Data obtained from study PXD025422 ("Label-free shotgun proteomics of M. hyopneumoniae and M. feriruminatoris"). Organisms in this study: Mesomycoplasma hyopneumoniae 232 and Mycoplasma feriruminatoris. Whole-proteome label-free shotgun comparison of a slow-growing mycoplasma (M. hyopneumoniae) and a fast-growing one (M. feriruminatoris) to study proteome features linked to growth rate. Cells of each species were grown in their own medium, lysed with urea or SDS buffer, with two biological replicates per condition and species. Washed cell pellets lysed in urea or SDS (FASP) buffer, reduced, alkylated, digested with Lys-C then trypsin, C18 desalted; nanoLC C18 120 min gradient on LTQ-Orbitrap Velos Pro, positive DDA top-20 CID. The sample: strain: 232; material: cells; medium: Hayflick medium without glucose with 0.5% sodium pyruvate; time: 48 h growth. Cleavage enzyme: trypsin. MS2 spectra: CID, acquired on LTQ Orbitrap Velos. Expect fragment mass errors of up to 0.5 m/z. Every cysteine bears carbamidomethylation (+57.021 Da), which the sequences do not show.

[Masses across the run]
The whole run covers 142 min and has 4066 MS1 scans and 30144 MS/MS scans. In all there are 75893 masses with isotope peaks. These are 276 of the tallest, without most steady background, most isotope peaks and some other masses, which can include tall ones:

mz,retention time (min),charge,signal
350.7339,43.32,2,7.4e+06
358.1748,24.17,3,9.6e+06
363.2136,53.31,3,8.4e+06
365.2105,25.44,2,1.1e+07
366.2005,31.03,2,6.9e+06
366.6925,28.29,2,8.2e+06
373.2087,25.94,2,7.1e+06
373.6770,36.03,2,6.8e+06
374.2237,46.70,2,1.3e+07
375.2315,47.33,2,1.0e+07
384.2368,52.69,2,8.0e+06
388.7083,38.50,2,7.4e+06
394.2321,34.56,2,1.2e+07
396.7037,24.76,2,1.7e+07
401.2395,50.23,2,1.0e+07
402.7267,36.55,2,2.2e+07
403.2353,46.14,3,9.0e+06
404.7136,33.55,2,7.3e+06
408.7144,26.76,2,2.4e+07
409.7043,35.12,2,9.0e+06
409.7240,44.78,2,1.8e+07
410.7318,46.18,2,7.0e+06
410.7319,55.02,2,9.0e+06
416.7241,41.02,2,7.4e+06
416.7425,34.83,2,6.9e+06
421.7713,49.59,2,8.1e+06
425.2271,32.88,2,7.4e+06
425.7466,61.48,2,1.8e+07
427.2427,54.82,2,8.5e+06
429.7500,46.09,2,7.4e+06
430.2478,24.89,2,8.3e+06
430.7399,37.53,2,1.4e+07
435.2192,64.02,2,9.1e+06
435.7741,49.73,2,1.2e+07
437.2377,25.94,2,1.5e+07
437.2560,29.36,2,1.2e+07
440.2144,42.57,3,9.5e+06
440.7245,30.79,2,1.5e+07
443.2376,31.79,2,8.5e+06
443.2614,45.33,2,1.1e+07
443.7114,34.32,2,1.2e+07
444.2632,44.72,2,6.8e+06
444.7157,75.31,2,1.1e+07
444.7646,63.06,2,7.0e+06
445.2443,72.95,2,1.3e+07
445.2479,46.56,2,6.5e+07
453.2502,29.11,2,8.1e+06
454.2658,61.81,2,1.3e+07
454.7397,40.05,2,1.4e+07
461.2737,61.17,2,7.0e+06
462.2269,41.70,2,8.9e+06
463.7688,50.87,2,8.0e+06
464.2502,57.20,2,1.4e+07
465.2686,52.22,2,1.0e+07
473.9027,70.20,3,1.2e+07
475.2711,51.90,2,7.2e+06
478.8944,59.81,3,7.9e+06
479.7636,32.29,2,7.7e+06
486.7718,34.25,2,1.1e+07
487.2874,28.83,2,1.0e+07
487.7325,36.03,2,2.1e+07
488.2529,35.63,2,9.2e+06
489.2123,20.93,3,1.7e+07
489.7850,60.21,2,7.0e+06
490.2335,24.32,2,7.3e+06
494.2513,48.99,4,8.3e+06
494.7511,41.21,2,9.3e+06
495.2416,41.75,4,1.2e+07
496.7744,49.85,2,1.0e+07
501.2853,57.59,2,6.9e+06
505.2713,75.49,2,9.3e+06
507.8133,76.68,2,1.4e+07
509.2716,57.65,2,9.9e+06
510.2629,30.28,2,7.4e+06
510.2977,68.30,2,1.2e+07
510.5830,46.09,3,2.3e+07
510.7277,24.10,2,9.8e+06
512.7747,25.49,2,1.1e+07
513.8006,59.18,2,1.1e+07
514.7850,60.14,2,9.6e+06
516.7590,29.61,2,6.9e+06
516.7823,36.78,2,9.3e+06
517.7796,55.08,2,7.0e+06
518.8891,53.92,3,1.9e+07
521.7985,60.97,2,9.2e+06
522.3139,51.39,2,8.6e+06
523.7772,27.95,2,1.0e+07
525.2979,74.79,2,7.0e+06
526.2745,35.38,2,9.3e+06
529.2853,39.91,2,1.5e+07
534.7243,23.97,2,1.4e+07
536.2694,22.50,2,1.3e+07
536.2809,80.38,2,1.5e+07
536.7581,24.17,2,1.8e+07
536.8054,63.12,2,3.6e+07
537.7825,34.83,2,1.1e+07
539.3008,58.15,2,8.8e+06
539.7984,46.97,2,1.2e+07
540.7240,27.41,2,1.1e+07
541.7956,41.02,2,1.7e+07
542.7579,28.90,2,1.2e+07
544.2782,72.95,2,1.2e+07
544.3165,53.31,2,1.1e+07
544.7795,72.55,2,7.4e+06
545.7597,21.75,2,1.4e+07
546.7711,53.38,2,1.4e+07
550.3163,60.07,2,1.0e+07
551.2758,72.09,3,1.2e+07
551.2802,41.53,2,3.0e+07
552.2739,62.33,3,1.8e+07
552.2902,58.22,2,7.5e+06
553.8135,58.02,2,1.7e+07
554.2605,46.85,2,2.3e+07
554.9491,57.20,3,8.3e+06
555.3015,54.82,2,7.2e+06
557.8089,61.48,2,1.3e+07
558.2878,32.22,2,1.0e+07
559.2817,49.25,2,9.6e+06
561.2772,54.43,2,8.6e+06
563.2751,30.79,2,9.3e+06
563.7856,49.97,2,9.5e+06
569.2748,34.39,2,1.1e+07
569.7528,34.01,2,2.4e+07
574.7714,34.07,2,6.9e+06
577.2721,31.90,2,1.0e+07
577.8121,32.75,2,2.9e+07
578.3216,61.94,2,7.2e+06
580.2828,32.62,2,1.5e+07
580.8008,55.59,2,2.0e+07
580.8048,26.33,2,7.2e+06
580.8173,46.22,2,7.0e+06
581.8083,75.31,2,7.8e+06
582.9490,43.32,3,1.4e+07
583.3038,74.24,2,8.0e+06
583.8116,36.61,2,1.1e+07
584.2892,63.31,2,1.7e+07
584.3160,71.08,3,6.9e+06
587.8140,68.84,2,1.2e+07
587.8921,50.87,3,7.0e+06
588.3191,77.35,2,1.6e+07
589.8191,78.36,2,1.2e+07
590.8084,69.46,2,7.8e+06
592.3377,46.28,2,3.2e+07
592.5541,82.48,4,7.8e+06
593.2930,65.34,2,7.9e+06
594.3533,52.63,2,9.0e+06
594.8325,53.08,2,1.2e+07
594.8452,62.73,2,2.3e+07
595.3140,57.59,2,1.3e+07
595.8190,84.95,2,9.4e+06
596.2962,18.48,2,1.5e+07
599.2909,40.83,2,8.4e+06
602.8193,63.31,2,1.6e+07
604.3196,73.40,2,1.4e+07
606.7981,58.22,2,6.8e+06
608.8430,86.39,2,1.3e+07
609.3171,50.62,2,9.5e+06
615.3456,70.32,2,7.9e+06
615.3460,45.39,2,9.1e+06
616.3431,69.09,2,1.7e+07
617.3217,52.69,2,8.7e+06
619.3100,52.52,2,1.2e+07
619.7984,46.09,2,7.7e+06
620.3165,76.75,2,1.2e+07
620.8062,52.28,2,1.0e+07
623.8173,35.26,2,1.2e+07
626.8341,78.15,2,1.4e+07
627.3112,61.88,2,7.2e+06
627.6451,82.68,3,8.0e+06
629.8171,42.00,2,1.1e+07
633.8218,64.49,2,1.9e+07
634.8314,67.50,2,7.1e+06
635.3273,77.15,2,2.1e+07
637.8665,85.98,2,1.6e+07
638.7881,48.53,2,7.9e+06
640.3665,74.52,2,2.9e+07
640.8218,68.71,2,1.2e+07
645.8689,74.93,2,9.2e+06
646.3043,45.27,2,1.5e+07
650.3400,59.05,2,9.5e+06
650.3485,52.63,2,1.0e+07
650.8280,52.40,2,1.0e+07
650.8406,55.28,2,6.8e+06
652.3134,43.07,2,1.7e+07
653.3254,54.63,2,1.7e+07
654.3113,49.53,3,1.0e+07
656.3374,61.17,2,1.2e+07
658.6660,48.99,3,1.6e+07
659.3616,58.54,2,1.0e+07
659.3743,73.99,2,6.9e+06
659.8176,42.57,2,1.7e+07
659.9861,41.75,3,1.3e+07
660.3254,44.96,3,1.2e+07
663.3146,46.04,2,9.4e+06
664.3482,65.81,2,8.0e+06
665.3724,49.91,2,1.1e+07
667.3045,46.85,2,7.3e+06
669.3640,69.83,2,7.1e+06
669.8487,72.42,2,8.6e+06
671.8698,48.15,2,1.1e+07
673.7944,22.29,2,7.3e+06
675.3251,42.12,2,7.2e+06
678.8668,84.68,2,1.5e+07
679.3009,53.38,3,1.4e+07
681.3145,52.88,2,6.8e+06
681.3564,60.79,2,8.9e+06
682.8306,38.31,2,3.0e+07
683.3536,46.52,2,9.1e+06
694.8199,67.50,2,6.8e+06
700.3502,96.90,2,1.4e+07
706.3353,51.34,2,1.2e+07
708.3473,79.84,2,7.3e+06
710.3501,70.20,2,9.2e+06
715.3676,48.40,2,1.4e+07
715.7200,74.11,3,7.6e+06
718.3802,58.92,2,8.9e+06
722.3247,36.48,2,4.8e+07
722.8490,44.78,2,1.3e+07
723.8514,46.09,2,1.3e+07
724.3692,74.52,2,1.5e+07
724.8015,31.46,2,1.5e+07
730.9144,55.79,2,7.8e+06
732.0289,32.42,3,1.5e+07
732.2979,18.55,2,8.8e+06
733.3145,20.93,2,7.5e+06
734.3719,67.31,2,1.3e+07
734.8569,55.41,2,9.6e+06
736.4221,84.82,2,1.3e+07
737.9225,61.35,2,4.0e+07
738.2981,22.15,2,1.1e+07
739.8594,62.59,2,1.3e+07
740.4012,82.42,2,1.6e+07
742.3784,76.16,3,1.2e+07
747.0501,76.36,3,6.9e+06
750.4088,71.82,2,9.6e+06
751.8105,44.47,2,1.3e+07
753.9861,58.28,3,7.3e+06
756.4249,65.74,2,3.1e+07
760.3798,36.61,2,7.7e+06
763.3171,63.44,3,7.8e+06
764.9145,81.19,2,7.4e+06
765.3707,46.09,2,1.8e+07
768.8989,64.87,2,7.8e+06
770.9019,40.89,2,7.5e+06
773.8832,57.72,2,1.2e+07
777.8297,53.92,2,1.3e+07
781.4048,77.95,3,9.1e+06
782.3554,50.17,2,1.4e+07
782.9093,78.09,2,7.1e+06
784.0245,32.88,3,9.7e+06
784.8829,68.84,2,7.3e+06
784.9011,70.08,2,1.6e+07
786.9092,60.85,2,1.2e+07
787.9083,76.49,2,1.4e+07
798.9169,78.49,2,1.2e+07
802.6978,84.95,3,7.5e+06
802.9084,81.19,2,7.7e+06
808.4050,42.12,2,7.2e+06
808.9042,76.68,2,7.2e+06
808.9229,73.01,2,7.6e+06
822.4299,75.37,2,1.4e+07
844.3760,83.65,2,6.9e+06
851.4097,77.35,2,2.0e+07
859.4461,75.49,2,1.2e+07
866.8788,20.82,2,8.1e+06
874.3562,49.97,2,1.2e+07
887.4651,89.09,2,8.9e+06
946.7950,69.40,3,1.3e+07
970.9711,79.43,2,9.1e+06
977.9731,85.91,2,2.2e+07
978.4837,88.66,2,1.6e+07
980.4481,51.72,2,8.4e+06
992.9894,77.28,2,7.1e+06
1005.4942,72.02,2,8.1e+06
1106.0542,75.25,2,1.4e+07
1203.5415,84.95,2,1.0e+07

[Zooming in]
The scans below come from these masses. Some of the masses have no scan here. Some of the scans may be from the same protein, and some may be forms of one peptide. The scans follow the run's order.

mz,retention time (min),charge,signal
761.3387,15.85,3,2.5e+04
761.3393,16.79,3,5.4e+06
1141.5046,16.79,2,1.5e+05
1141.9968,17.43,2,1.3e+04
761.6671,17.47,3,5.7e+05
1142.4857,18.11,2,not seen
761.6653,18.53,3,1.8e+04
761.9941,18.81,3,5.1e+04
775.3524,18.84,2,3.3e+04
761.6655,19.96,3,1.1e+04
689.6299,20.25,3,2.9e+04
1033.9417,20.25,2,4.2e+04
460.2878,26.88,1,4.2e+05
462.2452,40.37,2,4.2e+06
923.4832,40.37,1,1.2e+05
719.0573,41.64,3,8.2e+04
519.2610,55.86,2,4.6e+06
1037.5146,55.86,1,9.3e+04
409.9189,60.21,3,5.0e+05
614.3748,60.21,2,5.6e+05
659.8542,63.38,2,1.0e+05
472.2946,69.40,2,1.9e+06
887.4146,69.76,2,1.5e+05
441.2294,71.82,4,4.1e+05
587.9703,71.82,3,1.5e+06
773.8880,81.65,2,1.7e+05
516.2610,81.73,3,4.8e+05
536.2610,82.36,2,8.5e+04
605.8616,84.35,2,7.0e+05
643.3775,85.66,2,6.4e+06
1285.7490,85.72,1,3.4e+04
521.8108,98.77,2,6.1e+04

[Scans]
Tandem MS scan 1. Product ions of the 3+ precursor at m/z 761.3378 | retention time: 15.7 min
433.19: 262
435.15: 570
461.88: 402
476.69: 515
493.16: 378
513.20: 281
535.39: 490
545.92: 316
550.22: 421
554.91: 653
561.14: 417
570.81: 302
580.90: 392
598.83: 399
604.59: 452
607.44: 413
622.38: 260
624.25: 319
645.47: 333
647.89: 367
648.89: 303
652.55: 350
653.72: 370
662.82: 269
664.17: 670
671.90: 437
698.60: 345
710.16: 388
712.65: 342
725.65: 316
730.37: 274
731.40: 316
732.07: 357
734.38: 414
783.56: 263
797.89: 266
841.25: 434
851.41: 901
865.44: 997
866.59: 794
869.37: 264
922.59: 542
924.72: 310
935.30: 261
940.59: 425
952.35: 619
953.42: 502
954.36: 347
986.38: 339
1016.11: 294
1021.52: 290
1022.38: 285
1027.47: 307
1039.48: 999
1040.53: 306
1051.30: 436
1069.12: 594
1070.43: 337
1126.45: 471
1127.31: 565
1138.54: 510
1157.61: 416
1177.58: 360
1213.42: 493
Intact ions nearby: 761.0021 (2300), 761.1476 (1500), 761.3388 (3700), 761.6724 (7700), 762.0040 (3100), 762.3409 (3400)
Ranking:
* EVKPESAQAESSSSNSNDSNSK	0.99
Identified fragments: {"y8²⁺": 433.19, "y4": 435.15, "b10²⁺": 535.39, "y5": 550.22, "y12²⁺": 607.44, "b12²⁺": 622.38, "y13-H2O²⁺": 662.82, "y6": 664.17, "y13²⁺": 671.90, "y16-H2O²⁺": 797.89, "y8": 865.44, "b8": 869.37, "b18²⁺": 924.72, "y9-NH3": 935.30, "b9": 940.59, "y9": 952.35, "b20-H2O²⁺": 1016.11, "y10-H2O": 1021.52, "y20²⁺": 1027.47, "y10": 1039.48, "y10 iso1": 1040.53, "y11": 1126.45, "y12": 1213.42}

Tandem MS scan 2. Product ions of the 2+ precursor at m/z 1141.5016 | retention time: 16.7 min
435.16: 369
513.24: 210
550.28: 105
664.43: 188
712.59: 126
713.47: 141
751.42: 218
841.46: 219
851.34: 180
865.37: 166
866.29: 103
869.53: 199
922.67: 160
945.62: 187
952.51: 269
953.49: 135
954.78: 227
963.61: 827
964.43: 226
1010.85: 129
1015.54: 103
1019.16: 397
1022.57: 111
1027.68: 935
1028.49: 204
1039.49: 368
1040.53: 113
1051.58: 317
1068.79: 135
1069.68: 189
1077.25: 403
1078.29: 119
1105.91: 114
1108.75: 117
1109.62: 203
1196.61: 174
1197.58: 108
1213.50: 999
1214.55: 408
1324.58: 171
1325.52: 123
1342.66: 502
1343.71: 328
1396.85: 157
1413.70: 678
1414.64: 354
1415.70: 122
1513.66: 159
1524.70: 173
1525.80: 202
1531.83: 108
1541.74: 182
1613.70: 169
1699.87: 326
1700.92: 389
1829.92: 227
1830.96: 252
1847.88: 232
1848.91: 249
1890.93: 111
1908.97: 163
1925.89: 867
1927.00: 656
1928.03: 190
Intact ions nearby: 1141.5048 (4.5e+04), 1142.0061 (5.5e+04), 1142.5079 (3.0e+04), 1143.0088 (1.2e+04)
The same neutral mass as scan 1, at another charge. Shared peaks include scan 1's y4, y5, y6, y8, y9, y10, y12 and y20²⁺.
Ranking:
* EVKPESAQAESSSSNSNDSNSK	0.99
Identified fragments: {"y4": 435.16, "y5": 550.28, "y6": 664.43, "a7": 713.47, "y7": 751.42, "a8 or y17-H2O²⁺": 841.46, "y8": 865.37, "y8 iso1": 866.29, "b8": 869.53, "b9-H2O": 922.67, "y9": 952.51, "y9 iso1": 953.49, "y19²⁺": 963.61, "y10-NH3": 1022.57, "y20²⁺": 1027.68, "y10": 1039.49, "y10 iso1": 1040.53, "b10-H2O": 1051.58, "b10": 1069.68, "y21²⁺": 1077.25, "y11-NH3": 1109.62, "y12-NH3": 1196.61, "y12-NH3 iso1": 1197.58, "y12": 1213.50, "y12 iso1": 1214.55, "y13-H2O": 1324.58, "y13-H2O iso1": 1325.52, "y13": 1342.66, "y13 iso1": 1343.71, "y14": 1413.70, "y14 iso1": 1414.64, "y15-NH3": 1524.70, "y15-NH3 iso1": 1525.80, "b15": 1531.83, "y15": 1541.74, "y17": 1699.87, "y17 iso1": 1700.92, "b18-H2O": 1829.92, "b18-H2O iso1": 1830.96, "b18": 1847.88, "b18 iso1": 1848.91, "y19": 1925.89, "y19 iso1": 1927.00}

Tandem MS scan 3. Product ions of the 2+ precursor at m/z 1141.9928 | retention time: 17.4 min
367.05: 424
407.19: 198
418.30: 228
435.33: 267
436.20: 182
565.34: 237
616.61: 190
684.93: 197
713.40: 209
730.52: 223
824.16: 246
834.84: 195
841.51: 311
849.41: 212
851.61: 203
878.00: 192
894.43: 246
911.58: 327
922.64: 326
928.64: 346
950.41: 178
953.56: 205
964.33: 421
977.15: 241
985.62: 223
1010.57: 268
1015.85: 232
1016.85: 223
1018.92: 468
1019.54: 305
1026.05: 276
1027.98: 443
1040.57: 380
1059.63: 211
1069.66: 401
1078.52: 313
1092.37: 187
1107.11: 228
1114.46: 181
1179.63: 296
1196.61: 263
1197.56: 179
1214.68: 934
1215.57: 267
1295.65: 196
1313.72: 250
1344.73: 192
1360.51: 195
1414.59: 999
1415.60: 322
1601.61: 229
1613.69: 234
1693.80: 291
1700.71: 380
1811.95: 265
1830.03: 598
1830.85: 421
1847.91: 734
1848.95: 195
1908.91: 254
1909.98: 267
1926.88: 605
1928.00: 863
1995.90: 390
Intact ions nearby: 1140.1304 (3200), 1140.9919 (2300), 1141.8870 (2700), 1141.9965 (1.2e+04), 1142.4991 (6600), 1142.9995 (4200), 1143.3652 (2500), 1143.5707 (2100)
Ranking:
* EVKPESAQAESSSSNSNDSN[Deamidated]SK	0.50
* EVKPESAQAESSSSNSN[Deamidated]DSNSK	0.25
* EVKPESAQAESSSSN[Deamidated]SNDSNSK	0.10
The site of the modification is ambiguous.
Identified fragments (first sequence): {"y4-H2O": 418.30, "b5-H2O": 565.34, "a7": 713.40, "a8": 841.51, "y8-NH3": 849.41, "b8-H2O": 851.61, "b9-H2O": 922.64, "y9": 953.56, "y19²⁺": 964.33, "y20²⁺": 1027.98, "y10": 1040.57, "b10": 1069.66, "y12-H2O": 1196.61, "y12-H2O iso1": 1197.56, "y12": 1214.68, "y12 iso1": 1215.57, "b13-NH3": 1313.72, "y14": 1414.59, "y14 iso1": 1415.60, "y16": 1613.69, "y17": 1700.71, "y18": 1830.03, "y18 iso1": 1830.85, "b18": 1847.91, "b18 iso1": 1848.95, "y19-H2O": 1908.91, "y19-H2O iso1": 1909.98, "y19": 1926.88, "y19 iso1": 1928.00}

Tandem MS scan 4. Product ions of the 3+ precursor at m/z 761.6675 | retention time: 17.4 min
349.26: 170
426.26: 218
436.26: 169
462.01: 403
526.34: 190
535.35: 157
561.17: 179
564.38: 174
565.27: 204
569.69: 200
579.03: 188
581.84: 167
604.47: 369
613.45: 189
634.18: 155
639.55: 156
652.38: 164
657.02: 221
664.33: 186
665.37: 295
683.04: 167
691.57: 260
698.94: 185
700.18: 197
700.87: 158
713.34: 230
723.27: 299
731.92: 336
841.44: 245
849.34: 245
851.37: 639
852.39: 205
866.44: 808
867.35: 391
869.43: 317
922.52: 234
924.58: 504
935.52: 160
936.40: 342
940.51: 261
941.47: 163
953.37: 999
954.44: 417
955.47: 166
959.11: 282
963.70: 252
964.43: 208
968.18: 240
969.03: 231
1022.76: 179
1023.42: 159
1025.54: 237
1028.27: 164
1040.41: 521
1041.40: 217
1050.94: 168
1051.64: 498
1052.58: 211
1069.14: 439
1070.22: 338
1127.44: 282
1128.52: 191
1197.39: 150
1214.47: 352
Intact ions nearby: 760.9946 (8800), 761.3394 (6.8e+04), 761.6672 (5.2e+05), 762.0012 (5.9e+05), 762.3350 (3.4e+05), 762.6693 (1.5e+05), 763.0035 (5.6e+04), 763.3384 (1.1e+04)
Ranking:
* EVKPESAQAESSSSN[Deamidated]SNDSNSK	0.40
* EVKPESAQAESSSSNSNDSN[Deamidated]SK	0.35
* EVKPESAQAESSSSNSN[Deamidated]DSNSK	0.20
The site of the modification is ambiguous.
Identified fragments (first sequence): {"a4 or b8-H2O²⁺": 426.26, "b4-H2O": 436.26, "b10²⁺": 535.35, "y11²⁺": 564.38, "b5-H2O": 565.27, "b11²⁺": 579.03, "b12-H2O²⁺": 613.45, "y6": 664.33, "a8": 841.44, "y8-NH3": 849.34, "y8": 866.44, "b8": 869.43, "b9": 940.51, "b9 iso1": 941.47, "y9": 953.37, "y9 iso1": 954.44, "y10-NH3": 1023.42, "b20²⁺": 1025.54, "y20²⁺": 1028.27, "y10": 1040.41, "y10 iso1": 1041.40, "b21²⁺": 1069.14, "y11": 1127.44, "y11 iso1": 1128.52, "y12": 1214.47}

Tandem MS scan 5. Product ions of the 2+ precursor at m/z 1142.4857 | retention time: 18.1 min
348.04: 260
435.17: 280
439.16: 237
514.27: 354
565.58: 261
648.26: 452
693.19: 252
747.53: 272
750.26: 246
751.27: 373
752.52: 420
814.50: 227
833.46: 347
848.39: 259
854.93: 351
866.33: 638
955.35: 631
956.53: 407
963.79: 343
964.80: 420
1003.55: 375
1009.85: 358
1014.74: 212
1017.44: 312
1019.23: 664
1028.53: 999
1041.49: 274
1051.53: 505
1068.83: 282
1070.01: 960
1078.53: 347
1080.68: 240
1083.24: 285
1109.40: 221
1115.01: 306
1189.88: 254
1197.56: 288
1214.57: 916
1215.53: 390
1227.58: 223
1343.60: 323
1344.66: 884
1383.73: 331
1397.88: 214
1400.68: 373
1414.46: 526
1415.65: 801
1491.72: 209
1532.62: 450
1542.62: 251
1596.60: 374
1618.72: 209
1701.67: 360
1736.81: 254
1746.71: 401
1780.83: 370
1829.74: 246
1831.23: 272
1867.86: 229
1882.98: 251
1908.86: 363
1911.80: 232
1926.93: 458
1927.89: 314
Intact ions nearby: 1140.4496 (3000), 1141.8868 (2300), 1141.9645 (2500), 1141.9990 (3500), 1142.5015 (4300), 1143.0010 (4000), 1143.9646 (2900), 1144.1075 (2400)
Ranking:
* EVKPESAQAESSSSN[Deamidated]SN[Deamidated]DSNSK	0.45
* EVKPESAQAESSSSN[Deamidated]SNDSN[Deamidated]SK	0.15
* EVKPESAQ[Deamidated]AESSSSN[Deamidated]SNDSNSK	0.10
* EVKPESAQ[Deamidated]AESSSSNSN[Deamidated]DSNSK	0.05
The site of the modification is ambiguous.
Identified fragments (first sequence): {"y3": 348.04, "y4": 435.17, "y7": 752.52, "y19²⁺": 964.80, "y20²⁺": 1028.53, "y10": 1041.49, "b10-H2O": 1051.53, "y12-H2O": 1197.56, "y12": 1215.53, "y13": 1344.66, "y14": 1415.65, "b15": 1532.62, "y17": 1701.67, "y19": 1927.89}

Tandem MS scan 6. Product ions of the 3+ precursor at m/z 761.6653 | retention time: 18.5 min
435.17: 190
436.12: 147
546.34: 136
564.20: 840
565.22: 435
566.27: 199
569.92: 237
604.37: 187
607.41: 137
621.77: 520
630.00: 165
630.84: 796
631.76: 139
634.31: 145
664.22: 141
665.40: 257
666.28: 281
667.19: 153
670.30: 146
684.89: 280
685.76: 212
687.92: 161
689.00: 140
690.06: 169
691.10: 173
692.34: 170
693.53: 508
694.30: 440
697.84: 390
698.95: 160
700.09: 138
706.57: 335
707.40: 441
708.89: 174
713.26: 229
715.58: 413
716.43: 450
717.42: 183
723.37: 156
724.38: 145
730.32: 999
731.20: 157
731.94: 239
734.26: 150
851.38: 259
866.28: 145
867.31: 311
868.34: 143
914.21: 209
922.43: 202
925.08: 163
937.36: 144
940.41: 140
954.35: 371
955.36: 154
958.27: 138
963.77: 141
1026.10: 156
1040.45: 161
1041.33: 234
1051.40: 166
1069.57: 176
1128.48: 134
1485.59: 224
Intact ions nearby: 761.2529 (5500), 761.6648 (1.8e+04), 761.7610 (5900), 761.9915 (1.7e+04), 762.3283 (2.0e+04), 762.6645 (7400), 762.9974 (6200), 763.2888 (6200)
Compared with scan 1, this peptide measures about 0.98 Da heavier. Recurring here: scan 1's b9, b18²⁺, y4 and y6.
Ranking:
* EVKPESAQAESSSSN[Deamidated]SNDSNSK	0.60
* EVKPESAQAESSSSNSN[Deamidated]DSNSK	0.30
* EVKPESAQAESSSSNSNDSN[Deamidated]SK	0.05
The site of the modification is ambiguous.
Identified fragments (first sequence): {"y4": 435.17, "y11²⁺": 564.20, "b11-H2O²⁺": 569.92, "y6": 664.22, "b13²⁺": 666.28, "b6": 670.30, "b7-H2O": 723.37, "y7-NH3": 734.26, "y8": 866.28, "b17²⁺": 867.31, "b9-H2O": 922.43, "b18²⁺": 925.08, "b9": 940.41, "y19²⁺": 963.77, "y10": 1040.45, "b10": 1069.57}

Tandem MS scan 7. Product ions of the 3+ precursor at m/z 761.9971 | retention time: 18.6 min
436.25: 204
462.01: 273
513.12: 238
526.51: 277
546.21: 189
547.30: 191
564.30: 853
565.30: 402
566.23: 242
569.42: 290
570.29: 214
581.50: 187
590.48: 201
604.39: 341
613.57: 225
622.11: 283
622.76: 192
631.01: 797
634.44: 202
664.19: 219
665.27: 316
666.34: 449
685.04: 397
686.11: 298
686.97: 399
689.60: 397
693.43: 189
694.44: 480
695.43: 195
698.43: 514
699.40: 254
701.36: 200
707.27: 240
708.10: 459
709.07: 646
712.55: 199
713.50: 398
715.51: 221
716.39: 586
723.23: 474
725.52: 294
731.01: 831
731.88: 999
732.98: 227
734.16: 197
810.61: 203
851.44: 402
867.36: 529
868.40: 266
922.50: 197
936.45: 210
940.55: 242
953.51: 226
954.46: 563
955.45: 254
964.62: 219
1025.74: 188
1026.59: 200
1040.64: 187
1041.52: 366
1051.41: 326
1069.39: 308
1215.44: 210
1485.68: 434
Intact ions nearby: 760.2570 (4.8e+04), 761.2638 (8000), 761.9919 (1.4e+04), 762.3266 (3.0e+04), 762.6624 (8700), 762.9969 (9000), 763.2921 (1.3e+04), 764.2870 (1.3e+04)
Ranking:
* EVKPESAQAESSSSN[Deamidated]SNDSN[Deamidated]SK	0.55
* EVKPESAQAESSSSN[Deamidated]SN[Deamidated]DSNSK	0.20
* EVKPESAQAESSSSNSN[Deamidated]DSN[Deamidated]SK	0.15
The site of the modification is ambiguous.
Identified fragments (first sequence): {"y4": 436.25, "b12²⁺": 622.76, "y6": 665.27, "y14²⁺": 708.10, "b16²⁺": 810.61, "y17²⁺": 851.44, "y8": 867.36, "y8 iso1": 868.40, "b9-H2O": 922.50, "y9-H2O": 936.45, "b9": 940.55, "y9": 954.46, "y9 iso1": 955.45, "y19²⁺": 964.62, "y10": 1041.52, "b21²⁺ or b10": 1069.39, "y12": 1215.44}

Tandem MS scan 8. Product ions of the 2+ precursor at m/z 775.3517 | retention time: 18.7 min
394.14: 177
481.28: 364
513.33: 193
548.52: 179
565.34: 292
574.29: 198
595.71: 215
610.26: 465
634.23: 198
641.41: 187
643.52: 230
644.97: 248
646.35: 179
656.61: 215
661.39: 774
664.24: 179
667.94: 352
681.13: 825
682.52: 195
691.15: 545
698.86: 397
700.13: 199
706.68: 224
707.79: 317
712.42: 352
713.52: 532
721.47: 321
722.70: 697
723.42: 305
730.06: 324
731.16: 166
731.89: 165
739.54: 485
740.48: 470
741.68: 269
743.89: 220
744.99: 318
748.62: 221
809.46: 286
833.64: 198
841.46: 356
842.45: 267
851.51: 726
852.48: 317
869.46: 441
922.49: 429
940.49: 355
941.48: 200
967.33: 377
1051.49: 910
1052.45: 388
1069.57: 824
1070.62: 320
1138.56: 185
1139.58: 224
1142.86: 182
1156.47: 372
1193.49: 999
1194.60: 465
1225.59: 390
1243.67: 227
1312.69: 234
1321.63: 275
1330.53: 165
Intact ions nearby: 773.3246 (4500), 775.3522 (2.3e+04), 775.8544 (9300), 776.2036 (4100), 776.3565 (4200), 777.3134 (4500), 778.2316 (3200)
Compared with scan 2, the neutral mass is about 732.30 Da lighter. The peaks in common include that scan's b8 and b10. Shifted by that mass: that scan's y12 to 481.28 (y5 here), y13 to 610.26 (y6 here), y14 to 681.13 (y7 here), y15 to 809.46 (y8 here), y17 to 967.33 (y10 here).
Ranking:
* EVKPESAQAESSSSN	0.99
Identified fragments: {"y4": 394.14, "y5": 481.28, "b5-H2O": 565.34, "y6": 610.26, "y13²⁺": 661.39, "y7-NH3": 664.24, "y7": 681.13, "b7-H2O": 723.42, "y8": 809.46, "b8": 869.46, "b9-H2O": 922.49, "b9": 940.49, "b9 iso1": 941.48, "y10": 967.33, "b10-H2O": 1051.49, "b10-H2O iso1": 1052.45, "b10": 1069.57, "b10 iso1": 1070.62, "b11-H2O": 1138.56, "b11-NH3": 1139.58, "b11": 1156.47, "y12": 1193.49, "y12 iso1": 1194.60, "b12-H2O": 1225.59, "b12": 1243.67, "b13-H2O": 1312.69, "y13": 1321.63, "b13": 1330.53}

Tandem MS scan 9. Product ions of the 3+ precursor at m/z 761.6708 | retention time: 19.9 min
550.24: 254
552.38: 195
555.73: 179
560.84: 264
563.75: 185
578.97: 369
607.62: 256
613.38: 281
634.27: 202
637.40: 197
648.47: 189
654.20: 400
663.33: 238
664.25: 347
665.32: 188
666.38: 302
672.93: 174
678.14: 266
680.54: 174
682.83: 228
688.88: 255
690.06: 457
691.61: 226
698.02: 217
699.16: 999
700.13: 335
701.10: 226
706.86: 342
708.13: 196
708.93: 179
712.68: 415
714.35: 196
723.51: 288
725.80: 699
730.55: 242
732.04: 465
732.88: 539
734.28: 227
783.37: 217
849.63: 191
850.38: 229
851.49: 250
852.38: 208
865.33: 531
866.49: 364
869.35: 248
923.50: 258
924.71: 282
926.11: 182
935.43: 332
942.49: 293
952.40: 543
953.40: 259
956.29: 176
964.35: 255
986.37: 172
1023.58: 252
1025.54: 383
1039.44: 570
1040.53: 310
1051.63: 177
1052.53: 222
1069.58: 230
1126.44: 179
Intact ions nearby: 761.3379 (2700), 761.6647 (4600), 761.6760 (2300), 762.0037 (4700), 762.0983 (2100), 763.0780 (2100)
Ranking:
* EVKPESAQAESSSSNSNDSNSK via the M+1 peak	0.85
Identified fragments: {"y5": 550.24, "y11²⁺": 563.75, "b11²⁺": 578.97, "y6": 664.25, "y6 iso1": 665.32, "y17²⁺": 850.38, "y8": 865.33, "y8 iso1": 866.49, "b8": 869.35, "b18²⁺": 924.71, "y9": 952.40, "y9 iso1": 953.40, "y10": 1039.44, "y10 iso1": 1040.53, "b10-NH3": 1052.53, "b10": 1069.58, "y11": 1126.44}

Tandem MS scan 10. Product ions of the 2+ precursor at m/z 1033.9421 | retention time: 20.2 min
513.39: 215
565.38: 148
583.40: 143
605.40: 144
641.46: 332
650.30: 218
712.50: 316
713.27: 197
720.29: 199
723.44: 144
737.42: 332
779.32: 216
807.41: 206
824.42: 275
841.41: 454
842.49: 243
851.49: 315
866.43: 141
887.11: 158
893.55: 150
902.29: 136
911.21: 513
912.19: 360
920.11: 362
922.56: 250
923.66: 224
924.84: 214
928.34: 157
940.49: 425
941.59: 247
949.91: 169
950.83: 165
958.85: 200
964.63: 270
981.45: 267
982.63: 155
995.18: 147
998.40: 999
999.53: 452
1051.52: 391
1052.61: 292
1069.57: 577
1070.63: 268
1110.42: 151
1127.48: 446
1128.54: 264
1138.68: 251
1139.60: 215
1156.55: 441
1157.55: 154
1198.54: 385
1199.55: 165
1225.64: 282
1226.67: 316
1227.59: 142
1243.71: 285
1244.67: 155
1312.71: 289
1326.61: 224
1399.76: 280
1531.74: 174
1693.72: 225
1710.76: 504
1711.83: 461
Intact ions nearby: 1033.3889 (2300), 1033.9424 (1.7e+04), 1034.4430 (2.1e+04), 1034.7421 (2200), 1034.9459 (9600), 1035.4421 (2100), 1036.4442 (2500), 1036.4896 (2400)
Against scan 2, the neutral mass is about 215.12 Da lighter. Shared peaks include scan 2's b10 and b15. Shifted by that mass: scan 2's y8 to 650.30 (y6 here), y9 to 737.42 (y7 here), y10 to 824.42 (y8 here), y12 to 998.40 (y10 here), y13 to 1127.48 (y11 here).
Ranking:
* EVKPESAQAESSSSNSNDSN	0.99
Identified fragments: {"b5-H2O": 565.38, "b5": 583.40, "y6": 650.30, "y7-NH3": 720.29, "b7-H2O": 723.44, "y7": 737.42, "y8": 824.42, "b8-H2O": 851.49, "y9 or y18-H2O²⁺": 911.21, "y18²⁺": 920.11, "b9-H2O": 922.56, "b9": 940.49, "b9 iso1": 941.59, "y10-NH3": 981.45, "y10-NH3 iso1": 982.63, "y10": 998.40, "y10 iso1": 999.53, "b10-H2O": 1051.52, "b10-H2O iso1": 1052.61, "b10": 1069.57, "b10 iso1": 1070.63, "y11-NH3": 1110.42, "y11": 1127.48, "y11 iso1": 1128.54, "b11-H2O": 1138.68, "b11": 1156.55, "b11 iso1": 1157.55, "y12": 1198.54, "y12 iso1": 1199.55, "b12-H2O": 1225.64, "b12": 1243.71, "b12 iso1": 1244.67, "b13-H2O": 1312.71, "y13": 1326.61, "b14-H2O": 1399.76, "b15": 1531.74, "y17-NH3": 1693.72, "y17": 1710.76, "y17 iso1": 1711.83}

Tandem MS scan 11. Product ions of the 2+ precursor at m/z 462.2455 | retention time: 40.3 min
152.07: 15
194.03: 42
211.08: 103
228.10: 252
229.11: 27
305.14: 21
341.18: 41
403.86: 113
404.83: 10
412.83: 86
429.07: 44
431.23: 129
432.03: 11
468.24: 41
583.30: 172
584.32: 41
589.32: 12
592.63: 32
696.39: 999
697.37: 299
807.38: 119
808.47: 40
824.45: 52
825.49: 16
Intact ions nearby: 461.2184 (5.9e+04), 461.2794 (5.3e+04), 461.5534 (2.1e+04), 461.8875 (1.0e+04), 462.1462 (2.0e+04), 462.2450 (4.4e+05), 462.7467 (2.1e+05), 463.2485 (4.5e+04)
Ranking:
* VQLDYSAK	0.99
Identified fragments: {"b2-NH3": 211.08, "b2": 228.10, "y3": 305.14, "b3": 341.18, "y7-H2O²⁺": 403.86, "y7²⁺": 412.83, "y4": 468.24, "y5": 583.30, "y5 iso1": 584.32, "y6": 696.39, "y6 iso1": 697.37, "y7-NH3": 807.38, "y7-NH3 iso1": 808.47, "y7": 824.45, "y7 iso1": 825.49}

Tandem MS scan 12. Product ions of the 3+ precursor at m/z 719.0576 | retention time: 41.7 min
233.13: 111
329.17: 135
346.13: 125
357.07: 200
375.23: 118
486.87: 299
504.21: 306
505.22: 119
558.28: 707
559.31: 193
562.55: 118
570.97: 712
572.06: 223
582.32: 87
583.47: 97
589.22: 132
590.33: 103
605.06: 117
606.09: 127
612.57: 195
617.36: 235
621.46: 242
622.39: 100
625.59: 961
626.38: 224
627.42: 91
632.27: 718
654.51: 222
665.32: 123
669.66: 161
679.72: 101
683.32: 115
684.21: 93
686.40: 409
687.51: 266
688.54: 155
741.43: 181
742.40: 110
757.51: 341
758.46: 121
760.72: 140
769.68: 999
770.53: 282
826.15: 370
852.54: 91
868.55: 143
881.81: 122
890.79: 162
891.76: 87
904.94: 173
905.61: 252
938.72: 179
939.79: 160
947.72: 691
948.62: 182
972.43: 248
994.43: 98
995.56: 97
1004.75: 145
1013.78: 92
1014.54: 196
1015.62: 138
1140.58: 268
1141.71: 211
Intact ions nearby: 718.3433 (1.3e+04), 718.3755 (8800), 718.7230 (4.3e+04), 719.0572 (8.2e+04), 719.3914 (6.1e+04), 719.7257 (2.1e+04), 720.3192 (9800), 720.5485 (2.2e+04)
Ranking:
* FINEIKPATPASQAKPDQAK via the M+1 peak	0.99
Identified fragments: {"a2": 233.13, "y3-NH3": 329.17, "y3": 346.13, "b3": 375.23, "y9²⁺": 486.87, "b4": 504.21, "b4 iso1": 505.22, "y5": 558.28, "y5 iso1": 559.31, "y11²⁺": 570.97, "b5": 617.36, "y12²⁺": 621.46, "y18³⁺": 632.27, "y6": 686.40, "y7": 757.51, "y7 iso1": 758.46, "y15²⁺": 769.68, "y16²⁺": 826.15, "y17²⁺": 890.79, "b17²⁺": 904.94, "y18²⁺": 947.72, "y9": 972.43, "b19²⁺": 1004.75, "b9": 1014.54, "b9 iso1": 1015.62, "y11": 1140.58, "y11 iso1": 1141.71}

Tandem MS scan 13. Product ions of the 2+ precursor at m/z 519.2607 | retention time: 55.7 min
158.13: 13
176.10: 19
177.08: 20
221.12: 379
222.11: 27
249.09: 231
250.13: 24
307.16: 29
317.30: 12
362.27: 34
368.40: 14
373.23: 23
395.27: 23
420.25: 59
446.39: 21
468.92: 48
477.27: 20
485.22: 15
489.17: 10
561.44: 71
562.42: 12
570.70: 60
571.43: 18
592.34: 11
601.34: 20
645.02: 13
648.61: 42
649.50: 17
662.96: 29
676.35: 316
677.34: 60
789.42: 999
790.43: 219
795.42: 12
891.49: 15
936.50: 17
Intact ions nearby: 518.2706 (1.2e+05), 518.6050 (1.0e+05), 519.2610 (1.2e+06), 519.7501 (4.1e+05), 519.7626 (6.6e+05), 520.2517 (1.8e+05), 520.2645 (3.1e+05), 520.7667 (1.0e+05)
Ranking:
* TFLDDEVAK	0.99
Identified fragments: {"a2": 221.12, "b2": 249.09, "b3": 362.27, "y7²⁺": 395.27, "y4": 446.39, "y8²⁺": 468.92, "b4": 477.27, "y5": 561.44, "y5 iso1": 562.42, "b5": 592.34, "y6": 676.35, "y6 iso1": 677.34, "y7": 789.42, "y7 iso1": 790.43, "b8": 891.49}

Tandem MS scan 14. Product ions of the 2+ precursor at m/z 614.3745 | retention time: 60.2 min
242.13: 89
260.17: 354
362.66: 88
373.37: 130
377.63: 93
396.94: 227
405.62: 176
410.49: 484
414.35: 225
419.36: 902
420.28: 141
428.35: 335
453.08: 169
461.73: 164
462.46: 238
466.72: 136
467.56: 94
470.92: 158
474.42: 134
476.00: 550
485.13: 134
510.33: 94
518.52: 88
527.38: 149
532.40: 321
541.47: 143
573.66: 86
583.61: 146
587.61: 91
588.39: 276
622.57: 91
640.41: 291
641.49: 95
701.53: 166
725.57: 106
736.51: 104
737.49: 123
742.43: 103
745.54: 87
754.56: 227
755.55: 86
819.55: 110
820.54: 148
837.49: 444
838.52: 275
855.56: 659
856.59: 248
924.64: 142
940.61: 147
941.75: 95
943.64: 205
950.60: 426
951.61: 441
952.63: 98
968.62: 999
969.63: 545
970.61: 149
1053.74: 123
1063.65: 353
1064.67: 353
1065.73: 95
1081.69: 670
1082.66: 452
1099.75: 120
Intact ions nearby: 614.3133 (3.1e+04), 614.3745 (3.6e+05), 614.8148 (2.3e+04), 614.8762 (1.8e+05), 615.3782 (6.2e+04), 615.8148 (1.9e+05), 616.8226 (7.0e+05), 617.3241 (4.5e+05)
Ranking:
* QREIINTLLK	0.99
Identified fragments: {"y2": 260.17, "y3": 373.37, "b3": 414.35, "b7²⁺": 428.35, "y4": 474.42, "b4-NH3": 510.33, "b4": 527.38, "y5": 588.39, "b5": 640.41, "b5 iso1": 641.49, "y6": 701.53, "b6-H2O": 736.51, "b6-NH3": 737.49, "b6": 754.56, "b6 iso1": 755.55, "b7-H2O": 837.49, "b7": 855.56, "b7 iso1": 856.59, "a8": 940.61, "y8": 943.64, "b8-H2O": 950.60, "b8-NH3": 951.61, "b8-NH3 iso1": 952.63, "b8": 968.62, "b8 iso1": 969.63, "a9": 1053.74, "b9-H2O": 1063.65, "b9": 1081.69, "b9 iso1": 1082.66, "y9": 1099.75}

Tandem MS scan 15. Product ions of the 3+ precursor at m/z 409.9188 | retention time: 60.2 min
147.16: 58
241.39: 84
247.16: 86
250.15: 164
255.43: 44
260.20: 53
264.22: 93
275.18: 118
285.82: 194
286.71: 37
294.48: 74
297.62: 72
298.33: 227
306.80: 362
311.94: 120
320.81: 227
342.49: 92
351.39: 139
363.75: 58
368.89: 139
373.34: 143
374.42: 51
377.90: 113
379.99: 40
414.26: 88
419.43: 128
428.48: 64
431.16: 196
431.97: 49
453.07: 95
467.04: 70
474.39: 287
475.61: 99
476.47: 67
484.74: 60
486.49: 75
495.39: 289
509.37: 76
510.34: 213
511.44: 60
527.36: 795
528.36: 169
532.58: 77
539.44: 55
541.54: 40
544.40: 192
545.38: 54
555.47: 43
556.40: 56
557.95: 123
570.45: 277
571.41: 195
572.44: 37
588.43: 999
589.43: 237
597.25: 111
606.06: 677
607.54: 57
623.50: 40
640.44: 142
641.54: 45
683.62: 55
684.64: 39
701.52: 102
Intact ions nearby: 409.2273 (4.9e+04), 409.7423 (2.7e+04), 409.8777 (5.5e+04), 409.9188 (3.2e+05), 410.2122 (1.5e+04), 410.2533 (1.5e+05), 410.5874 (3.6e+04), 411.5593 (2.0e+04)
Same neutral mass as scan 14, at another charge and at about the same time. Shared peaks include scan 14's b4, b5, b7²⁺, y2, y3, y4, y5 and y6.
Ranking:
* QREIINTLLK	0.99
Identified fragments: {"y1": 147.16, "y2": 260.20, "b4²⁺": 264.22, "b5-H2O²⁺": 311.94, "b5²⁺": 320.81, "y6²⁺": 351.39, "b6-H2O²⁺": 368.89, "y3": 373.34, "y3 iso1": 374.42, "b6²⁺": 377.90, "b3": 414.26, "b7-H2O²⁺": 419.43, "b7²⁺": 428.48, "y4": 474.39, "b4-H2O": 509.37, "b4-NH3": 510.34, "b4-NH3 iso1": 511.44, "b4": 527.36, "b4 iso1": 528.36, "y5-H2O": 570.45, "y5": 588.43, "y5 iso1": 589.43, "b5": 640.44, "b5 iso1": 641.54, "y6": 701.52}

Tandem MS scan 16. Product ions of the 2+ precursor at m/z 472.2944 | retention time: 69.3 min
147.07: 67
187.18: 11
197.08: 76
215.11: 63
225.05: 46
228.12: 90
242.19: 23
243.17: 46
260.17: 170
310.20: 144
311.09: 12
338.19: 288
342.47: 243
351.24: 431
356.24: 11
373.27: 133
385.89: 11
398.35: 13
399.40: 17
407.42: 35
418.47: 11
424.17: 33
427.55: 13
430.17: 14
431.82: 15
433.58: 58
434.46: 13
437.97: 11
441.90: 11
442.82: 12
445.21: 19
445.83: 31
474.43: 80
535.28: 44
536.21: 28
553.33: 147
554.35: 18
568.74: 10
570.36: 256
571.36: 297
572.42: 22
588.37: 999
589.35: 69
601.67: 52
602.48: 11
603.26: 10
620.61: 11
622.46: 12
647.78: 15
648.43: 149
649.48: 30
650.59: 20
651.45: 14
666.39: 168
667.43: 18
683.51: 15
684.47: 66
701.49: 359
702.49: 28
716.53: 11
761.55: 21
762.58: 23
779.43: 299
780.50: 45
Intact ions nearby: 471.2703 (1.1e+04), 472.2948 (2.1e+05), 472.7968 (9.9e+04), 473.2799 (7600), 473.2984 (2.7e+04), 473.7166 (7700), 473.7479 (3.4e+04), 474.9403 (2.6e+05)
Relative to scan 14, this peptide measures about 284.16 Da lighter. The peaks in common include that scan's y2, y3, y4, y5 and y6. Shifted by that mass: that scan's b7 to 571.36 (b5 here).
Ranking:
* EIINTLLK	0.98
Identified fragments: {"y1": 147.07, "a2": 215.11, "b2-H2O": 225.05, "y2-H2O": 242.19, "y2": 260.17, "b3-H2O": 338.19, "y6-H2O²⁺": 342.47, "y6²⁺": 351.24, "y3": 373.27, "y4": 474.43, "b5-H2O": 553.33, "y5-H2O": 570.36, "b5": 571.36, "b5 iso1": 572.42, "y5": 588.37, "y5 iso1": 589.35, "b6-H2O": 666.39, "y6": 701.49, "y6 iso1": 702.49, "b7-H2O": 779.43}

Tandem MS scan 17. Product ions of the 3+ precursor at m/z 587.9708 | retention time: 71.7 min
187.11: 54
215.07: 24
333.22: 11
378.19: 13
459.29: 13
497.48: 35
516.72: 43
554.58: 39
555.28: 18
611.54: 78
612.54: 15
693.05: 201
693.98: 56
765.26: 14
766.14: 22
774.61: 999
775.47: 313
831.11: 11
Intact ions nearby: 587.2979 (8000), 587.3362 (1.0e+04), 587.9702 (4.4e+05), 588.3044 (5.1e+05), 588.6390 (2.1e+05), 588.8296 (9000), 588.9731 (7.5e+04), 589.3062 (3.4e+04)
Ranking:
* TLYYLDFHHLPQSK	0.99
Identified fragments: {"a2": 187.11, "b2": 215.07, "b3": 378.19, "y4": 459.29, "y8²⁺": 497.48, "y12³⁺": 516.72, "y10²⁺": 611.54, "y11²⁺": 693.05, "y12²⁺": 774.61}

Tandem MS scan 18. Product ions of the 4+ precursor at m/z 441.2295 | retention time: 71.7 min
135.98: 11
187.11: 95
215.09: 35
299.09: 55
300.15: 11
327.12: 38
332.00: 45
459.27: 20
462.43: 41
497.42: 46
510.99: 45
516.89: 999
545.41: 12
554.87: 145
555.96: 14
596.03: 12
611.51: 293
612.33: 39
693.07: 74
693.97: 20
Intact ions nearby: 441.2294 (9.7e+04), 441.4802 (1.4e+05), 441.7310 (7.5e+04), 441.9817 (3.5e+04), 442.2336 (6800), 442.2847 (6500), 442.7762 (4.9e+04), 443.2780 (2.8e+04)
The same neutral mass as scan 17, at another charge and at about the same time. The peaks in common include that scan's b2, y4, y8²⁺, y10²⁺, y11²⁺ and y12³⁺.
Ranking:
* TLYYLDFHHLPQSK	0.99
Identified fragments: {"a2": 187.11, "b2": 215.09, "y8³⁺": 332.00, "y4": 459.27, "y11³⁺": 462.43, "y8²⁺": 497.42, "y12³⁺": 516.89, "y9²⁺": 554.87, "y10²⁺": 611.51, "y11²⁺": 693.07}

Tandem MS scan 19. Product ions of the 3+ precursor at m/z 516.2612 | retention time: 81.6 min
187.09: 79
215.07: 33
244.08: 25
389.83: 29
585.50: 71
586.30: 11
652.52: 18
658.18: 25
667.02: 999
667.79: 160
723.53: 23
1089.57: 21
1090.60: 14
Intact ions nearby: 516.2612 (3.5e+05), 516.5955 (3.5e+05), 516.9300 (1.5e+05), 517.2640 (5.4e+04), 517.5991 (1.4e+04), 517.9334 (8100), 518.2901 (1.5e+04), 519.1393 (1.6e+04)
Compared with scan 18, this peptide measures about 215.13 Da lighter. Recurring here: scan 18's b2. Moved by the same mass, divided by the ion's charge: that scan's y4 to 244.08 (y2 here), y8²⁺ to 389.83 (y6²⁺ here), y11²⁺ to 585.50 (y9²⁺ here).
Ranking:
* TLYYLDFHHLPQ	0.90
Identified fragments: {"a2": 187.09, "b2": 215.07, "y2": 244.08, "y6²⁺": 389.83, "y9²⁺": 585.50, "y10²⁺": 667.02, "y11²⁺": 723.53}

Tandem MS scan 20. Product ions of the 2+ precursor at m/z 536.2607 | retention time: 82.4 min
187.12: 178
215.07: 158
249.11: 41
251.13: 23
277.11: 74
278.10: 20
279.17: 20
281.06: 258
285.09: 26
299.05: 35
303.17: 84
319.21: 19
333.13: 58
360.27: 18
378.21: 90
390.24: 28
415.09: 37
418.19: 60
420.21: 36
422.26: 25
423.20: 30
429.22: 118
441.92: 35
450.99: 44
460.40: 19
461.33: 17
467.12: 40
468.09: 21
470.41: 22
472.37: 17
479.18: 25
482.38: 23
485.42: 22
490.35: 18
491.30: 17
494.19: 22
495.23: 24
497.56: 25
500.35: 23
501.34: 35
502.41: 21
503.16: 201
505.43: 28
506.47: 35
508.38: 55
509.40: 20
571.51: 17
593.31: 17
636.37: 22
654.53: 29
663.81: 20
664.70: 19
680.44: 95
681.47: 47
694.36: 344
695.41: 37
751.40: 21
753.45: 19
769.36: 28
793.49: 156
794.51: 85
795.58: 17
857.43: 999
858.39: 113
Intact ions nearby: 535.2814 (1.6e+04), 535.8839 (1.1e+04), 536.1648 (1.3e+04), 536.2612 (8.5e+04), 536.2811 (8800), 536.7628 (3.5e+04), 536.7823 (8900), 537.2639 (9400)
Relative to scan 17, the neutral mass is about 690.38 Da lighter. Recurring here: that scan's b2 and b3. Moved by the same mass, divided by the ion's charge: that scan's y12²⁺ to 429.22 (y6²⁺ here).
Ranking:
* TLYYLDFH	0.98
Identified fragments: {"a2": 187.12, "b2": 215.07, "y2": 303.17, "b3": 378.21, "y3": 418.19, "y6²⁺": 429.22, "b5-H2O": 636.37, "y5": 694.36, "y5 iso1": 695.41, "b6-H2O": 751.40, "b6": 769.36, "y6": 857.43, "y6 iso1": 858.39}

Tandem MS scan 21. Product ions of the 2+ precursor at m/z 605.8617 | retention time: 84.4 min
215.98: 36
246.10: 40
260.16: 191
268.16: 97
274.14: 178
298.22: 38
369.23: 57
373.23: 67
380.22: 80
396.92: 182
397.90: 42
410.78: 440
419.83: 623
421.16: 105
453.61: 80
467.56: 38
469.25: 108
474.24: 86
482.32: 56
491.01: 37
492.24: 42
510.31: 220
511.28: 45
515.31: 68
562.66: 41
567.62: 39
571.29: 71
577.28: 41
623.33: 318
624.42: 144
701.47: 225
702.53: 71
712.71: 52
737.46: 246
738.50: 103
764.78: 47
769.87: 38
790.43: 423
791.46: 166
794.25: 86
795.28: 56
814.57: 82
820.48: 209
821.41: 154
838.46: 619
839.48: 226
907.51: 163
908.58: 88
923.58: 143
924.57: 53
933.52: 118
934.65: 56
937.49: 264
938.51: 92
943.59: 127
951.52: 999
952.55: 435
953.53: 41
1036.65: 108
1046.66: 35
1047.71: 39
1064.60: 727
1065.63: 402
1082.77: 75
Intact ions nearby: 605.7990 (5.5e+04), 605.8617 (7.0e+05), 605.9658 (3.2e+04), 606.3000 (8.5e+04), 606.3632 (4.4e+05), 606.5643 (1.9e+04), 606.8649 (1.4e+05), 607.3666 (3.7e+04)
Compared with scan 14, this peptide measures about 17.03 Da lighter. The peaks in common include that scan's y2, y3, y4, y6 and y8. Shifted by that mass, divided by the ion's charge: that scan's b4 to 510.31, b5 to 623.33, b6 to 737.46, b7 to 838.46, b7²⁺ to 419.83.
Ranking:
* [Gln->pyro-Glu]-QREIINTLLK	0.99
Identified fragments: {"y2": 260.16, "b2": 268.16, "a3": 369.23, "y3": 373.23, "b3-NH3": 380.22, "b7²⁺": 419.83, "y4": 474.24, "a4": 482.32, "b4-H2O": 492.24, "b4": 510.31, "b4 iso1": 511.28, "y5-NH3": 571.29, "b5": 623.33, "b5 iso1": 624.42, "y6": 701.47, "y6 iso1": 702.53, "b6": 737.46, "b6 iso1": 738.50, "y7": 814.57, "b7-H2O": 820.48, "b7": 838.46, "b7 iso1": 839.48, "b8-H2O": 933.52, "y8": 943.59, "b8": 951.52, "b8 iso1": 952.55, "a9": 1036.65, "b9-H2O": 1046.66, "b9-NH3": 1047.71, "b9": 1064.60, "b9 iso1": 1065.63}

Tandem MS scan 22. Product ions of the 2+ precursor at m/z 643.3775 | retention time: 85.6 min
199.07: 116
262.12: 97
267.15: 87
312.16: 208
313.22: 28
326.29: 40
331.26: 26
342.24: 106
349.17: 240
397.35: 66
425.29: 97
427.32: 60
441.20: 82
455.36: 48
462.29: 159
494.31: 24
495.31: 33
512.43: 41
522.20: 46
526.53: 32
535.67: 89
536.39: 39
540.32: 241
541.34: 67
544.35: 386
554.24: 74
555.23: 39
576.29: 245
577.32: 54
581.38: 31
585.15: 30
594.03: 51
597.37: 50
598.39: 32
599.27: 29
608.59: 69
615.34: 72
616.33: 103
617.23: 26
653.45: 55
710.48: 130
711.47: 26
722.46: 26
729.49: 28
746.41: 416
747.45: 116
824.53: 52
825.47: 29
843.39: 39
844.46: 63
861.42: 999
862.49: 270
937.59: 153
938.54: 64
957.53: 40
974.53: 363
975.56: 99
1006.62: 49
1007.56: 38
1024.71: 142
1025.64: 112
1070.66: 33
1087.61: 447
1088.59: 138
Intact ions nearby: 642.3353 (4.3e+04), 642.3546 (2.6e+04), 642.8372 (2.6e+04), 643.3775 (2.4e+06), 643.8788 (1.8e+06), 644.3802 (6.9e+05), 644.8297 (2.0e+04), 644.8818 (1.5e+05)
Ranking:
* VVLLDLGNLSSR	0.99
Identified fragments: {"b2": 199.07, "y2": 262.12, "b3": 312.16, "y3-H2O": 331.26, "y3": 349.17, "a4": 397.35, "b4": 425.29, "y4": 462.29, "a5": 512.43, "b5": 540.32, "b5 iso1": 541.34, "y10²⁺": 544.35, "y5": 576.29, "y5 iso1": 577.32, "y6-H2O": 615.34, "y6-NH3": 616.33, "y6-NH3 iso1": 617.23, "b6": 653.45, "b7": 710.48, "b7 iso1": 711.47, "y7": 746.41, "y7 iso1": 747.45, "b8": 824.53, "b8 iso1": 825.47, "y8-H2O": 843.39, "y8-NH3": 844.46, "y8": 861.42, "y8 iso1": 862.49, "b9": 937.59, "b9 iso1": 938.54, "y9-NH3": 957.53, "y9": 974.53, "y9 iso1": 975.56, "b10-H2O": 1006.62, "b10": 1024.71, "b10 iso1": 1025.64, "y10-NH3": 1070.66, "y10": 1087.61, "y10 iso1": 1088.59}

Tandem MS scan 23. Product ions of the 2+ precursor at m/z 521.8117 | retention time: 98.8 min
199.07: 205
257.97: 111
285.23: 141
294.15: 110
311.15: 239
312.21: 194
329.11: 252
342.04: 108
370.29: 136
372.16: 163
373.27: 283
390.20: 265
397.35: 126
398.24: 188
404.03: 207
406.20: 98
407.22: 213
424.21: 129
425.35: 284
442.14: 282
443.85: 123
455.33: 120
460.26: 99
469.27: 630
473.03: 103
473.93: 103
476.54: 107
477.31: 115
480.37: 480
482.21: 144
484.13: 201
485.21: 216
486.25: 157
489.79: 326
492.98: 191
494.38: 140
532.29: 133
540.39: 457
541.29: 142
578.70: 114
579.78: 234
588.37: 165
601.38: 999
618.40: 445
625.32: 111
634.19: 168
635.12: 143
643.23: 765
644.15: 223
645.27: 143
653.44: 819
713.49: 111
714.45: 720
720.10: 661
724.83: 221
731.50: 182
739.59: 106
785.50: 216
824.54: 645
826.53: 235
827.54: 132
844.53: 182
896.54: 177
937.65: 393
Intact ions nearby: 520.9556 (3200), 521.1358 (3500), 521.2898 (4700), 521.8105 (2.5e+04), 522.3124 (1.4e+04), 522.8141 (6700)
Against scan 22, the neutral mass is about 243.13 Da lighter. Recurring here: that scan's b2, b4, b5, b6, b8 and b9. Shifted by that mass: that scan's y8 to 618.40 (y6 here), y9 to 731.50 (y7 here), y10 to 844.53 (y8 here).
Ranking:
* VVLLDLGNLS	0.99
Identified fragments: {"b2": 199.07, "y4": 390.20, "a4": 397.35, "b4": 425.35, "b5": 540.39, "b5 iso1": 541.29, "y6": 618.40, "b6": 653.44, "y7-NH3": 714.45, "y7": 731.50, "b8": 824.54, "y8-H2O": 826.53, "y8": 844.53, "b9": 937.65}

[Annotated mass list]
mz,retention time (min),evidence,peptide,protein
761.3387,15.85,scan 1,EVKPESAQAESSSSNSNDSNSK,mhp683
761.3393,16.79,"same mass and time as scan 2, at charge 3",EVKPESAQAESSSSNSNDSNSK,mhp683
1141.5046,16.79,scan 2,EVKPESAQAESSSSNSNDSNSK,mhp683
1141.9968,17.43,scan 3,EVKPESAQAESSSSNSNDSN[Deamidated]SK (site uncertain),mhp683
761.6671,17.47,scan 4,EVKPESAQAESSSSN[Deamidated]SNDSNSK (site uncertain),mhp683
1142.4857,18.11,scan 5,EVKPESAQAESSSSN[Deamidated]SN[Deamidated]DSNSK (only a guess),"mhp683, if the peptide is right"
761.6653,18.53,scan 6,EVKPESAQAESSSSN[Deamidated]SNDSNSK (site uncertain),mhp683
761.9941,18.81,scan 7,EVKPESAQAESSSSN[Deamidated]SNDSN[Deamidated]SK (site uncertain),mhp683
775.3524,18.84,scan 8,EVKPESAQAESSSSN,mhp683
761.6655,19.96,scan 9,EVKPESAQAESSSSNSNDSNSK via the M+1 peak,mhp683
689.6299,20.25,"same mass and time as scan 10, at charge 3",EVKPESAQAESSSSNSNDSN,mhp683
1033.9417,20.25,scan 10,EVKPESAQAESSSSNSNDSN,mhp683
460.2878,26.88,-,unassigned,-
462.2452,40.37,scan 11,VQLDYSAK,mhp683
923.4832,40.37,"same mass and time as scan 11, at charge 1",VQLDYSAK,mhp683
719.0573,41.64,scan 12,FINEIKPATPASQAKPDQAK via the M+1 peak,mhp683
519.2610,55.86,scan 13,TFLDDEVAK,mhp683
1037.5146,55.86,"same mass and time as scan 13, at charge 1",TFLDDEVAK,mhp683
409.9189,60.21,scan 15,QREIINTLLK,mhp683
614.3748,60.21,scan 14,QREIINTLLK,mhp683
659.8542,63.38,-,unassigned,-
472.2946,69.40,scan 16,EIINTLLK,mhp683
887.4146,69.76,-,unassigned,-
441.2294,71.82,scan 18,TLYYLDFHHLPQSK,mhp683
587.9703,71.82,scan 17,TLYYLDFHHLPQSK,mhp683
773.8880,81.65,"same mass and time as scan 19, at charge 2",TLYYLDFHHLPQ,mhp683
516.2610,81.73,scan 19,TLYYLDFHHLPQ,mhp683
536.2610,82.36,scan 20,TLYYLDFH,mhp683
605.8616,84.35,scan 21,[Gln->pyro-Glu]-QREIINTLLK,mhp683
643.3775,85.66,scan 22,VVLLDLGNLSSR,mhp683
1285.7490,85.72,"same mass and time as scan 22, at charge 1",VVLLDLGNLSSR,mhp683
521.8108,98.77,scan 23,VVLLDLGNLS,mhp683

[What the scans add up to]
- Scans 1, 2, 3, 4, 6, 7, 8, 9, 10, 11, 12, 13, 14, 15, 16, 17, 18, 19, 20, 21, 22 and 23: 13 peptides of PB1 domain-containing protein (mhp683, Q5ZZM4, Mesomycoplasma hyopneumoniae). These scans cover residues 522-533, 536-553, 618-640, 654-673 and 677-698 of its 1194 residues. Scan 5 may belong here too.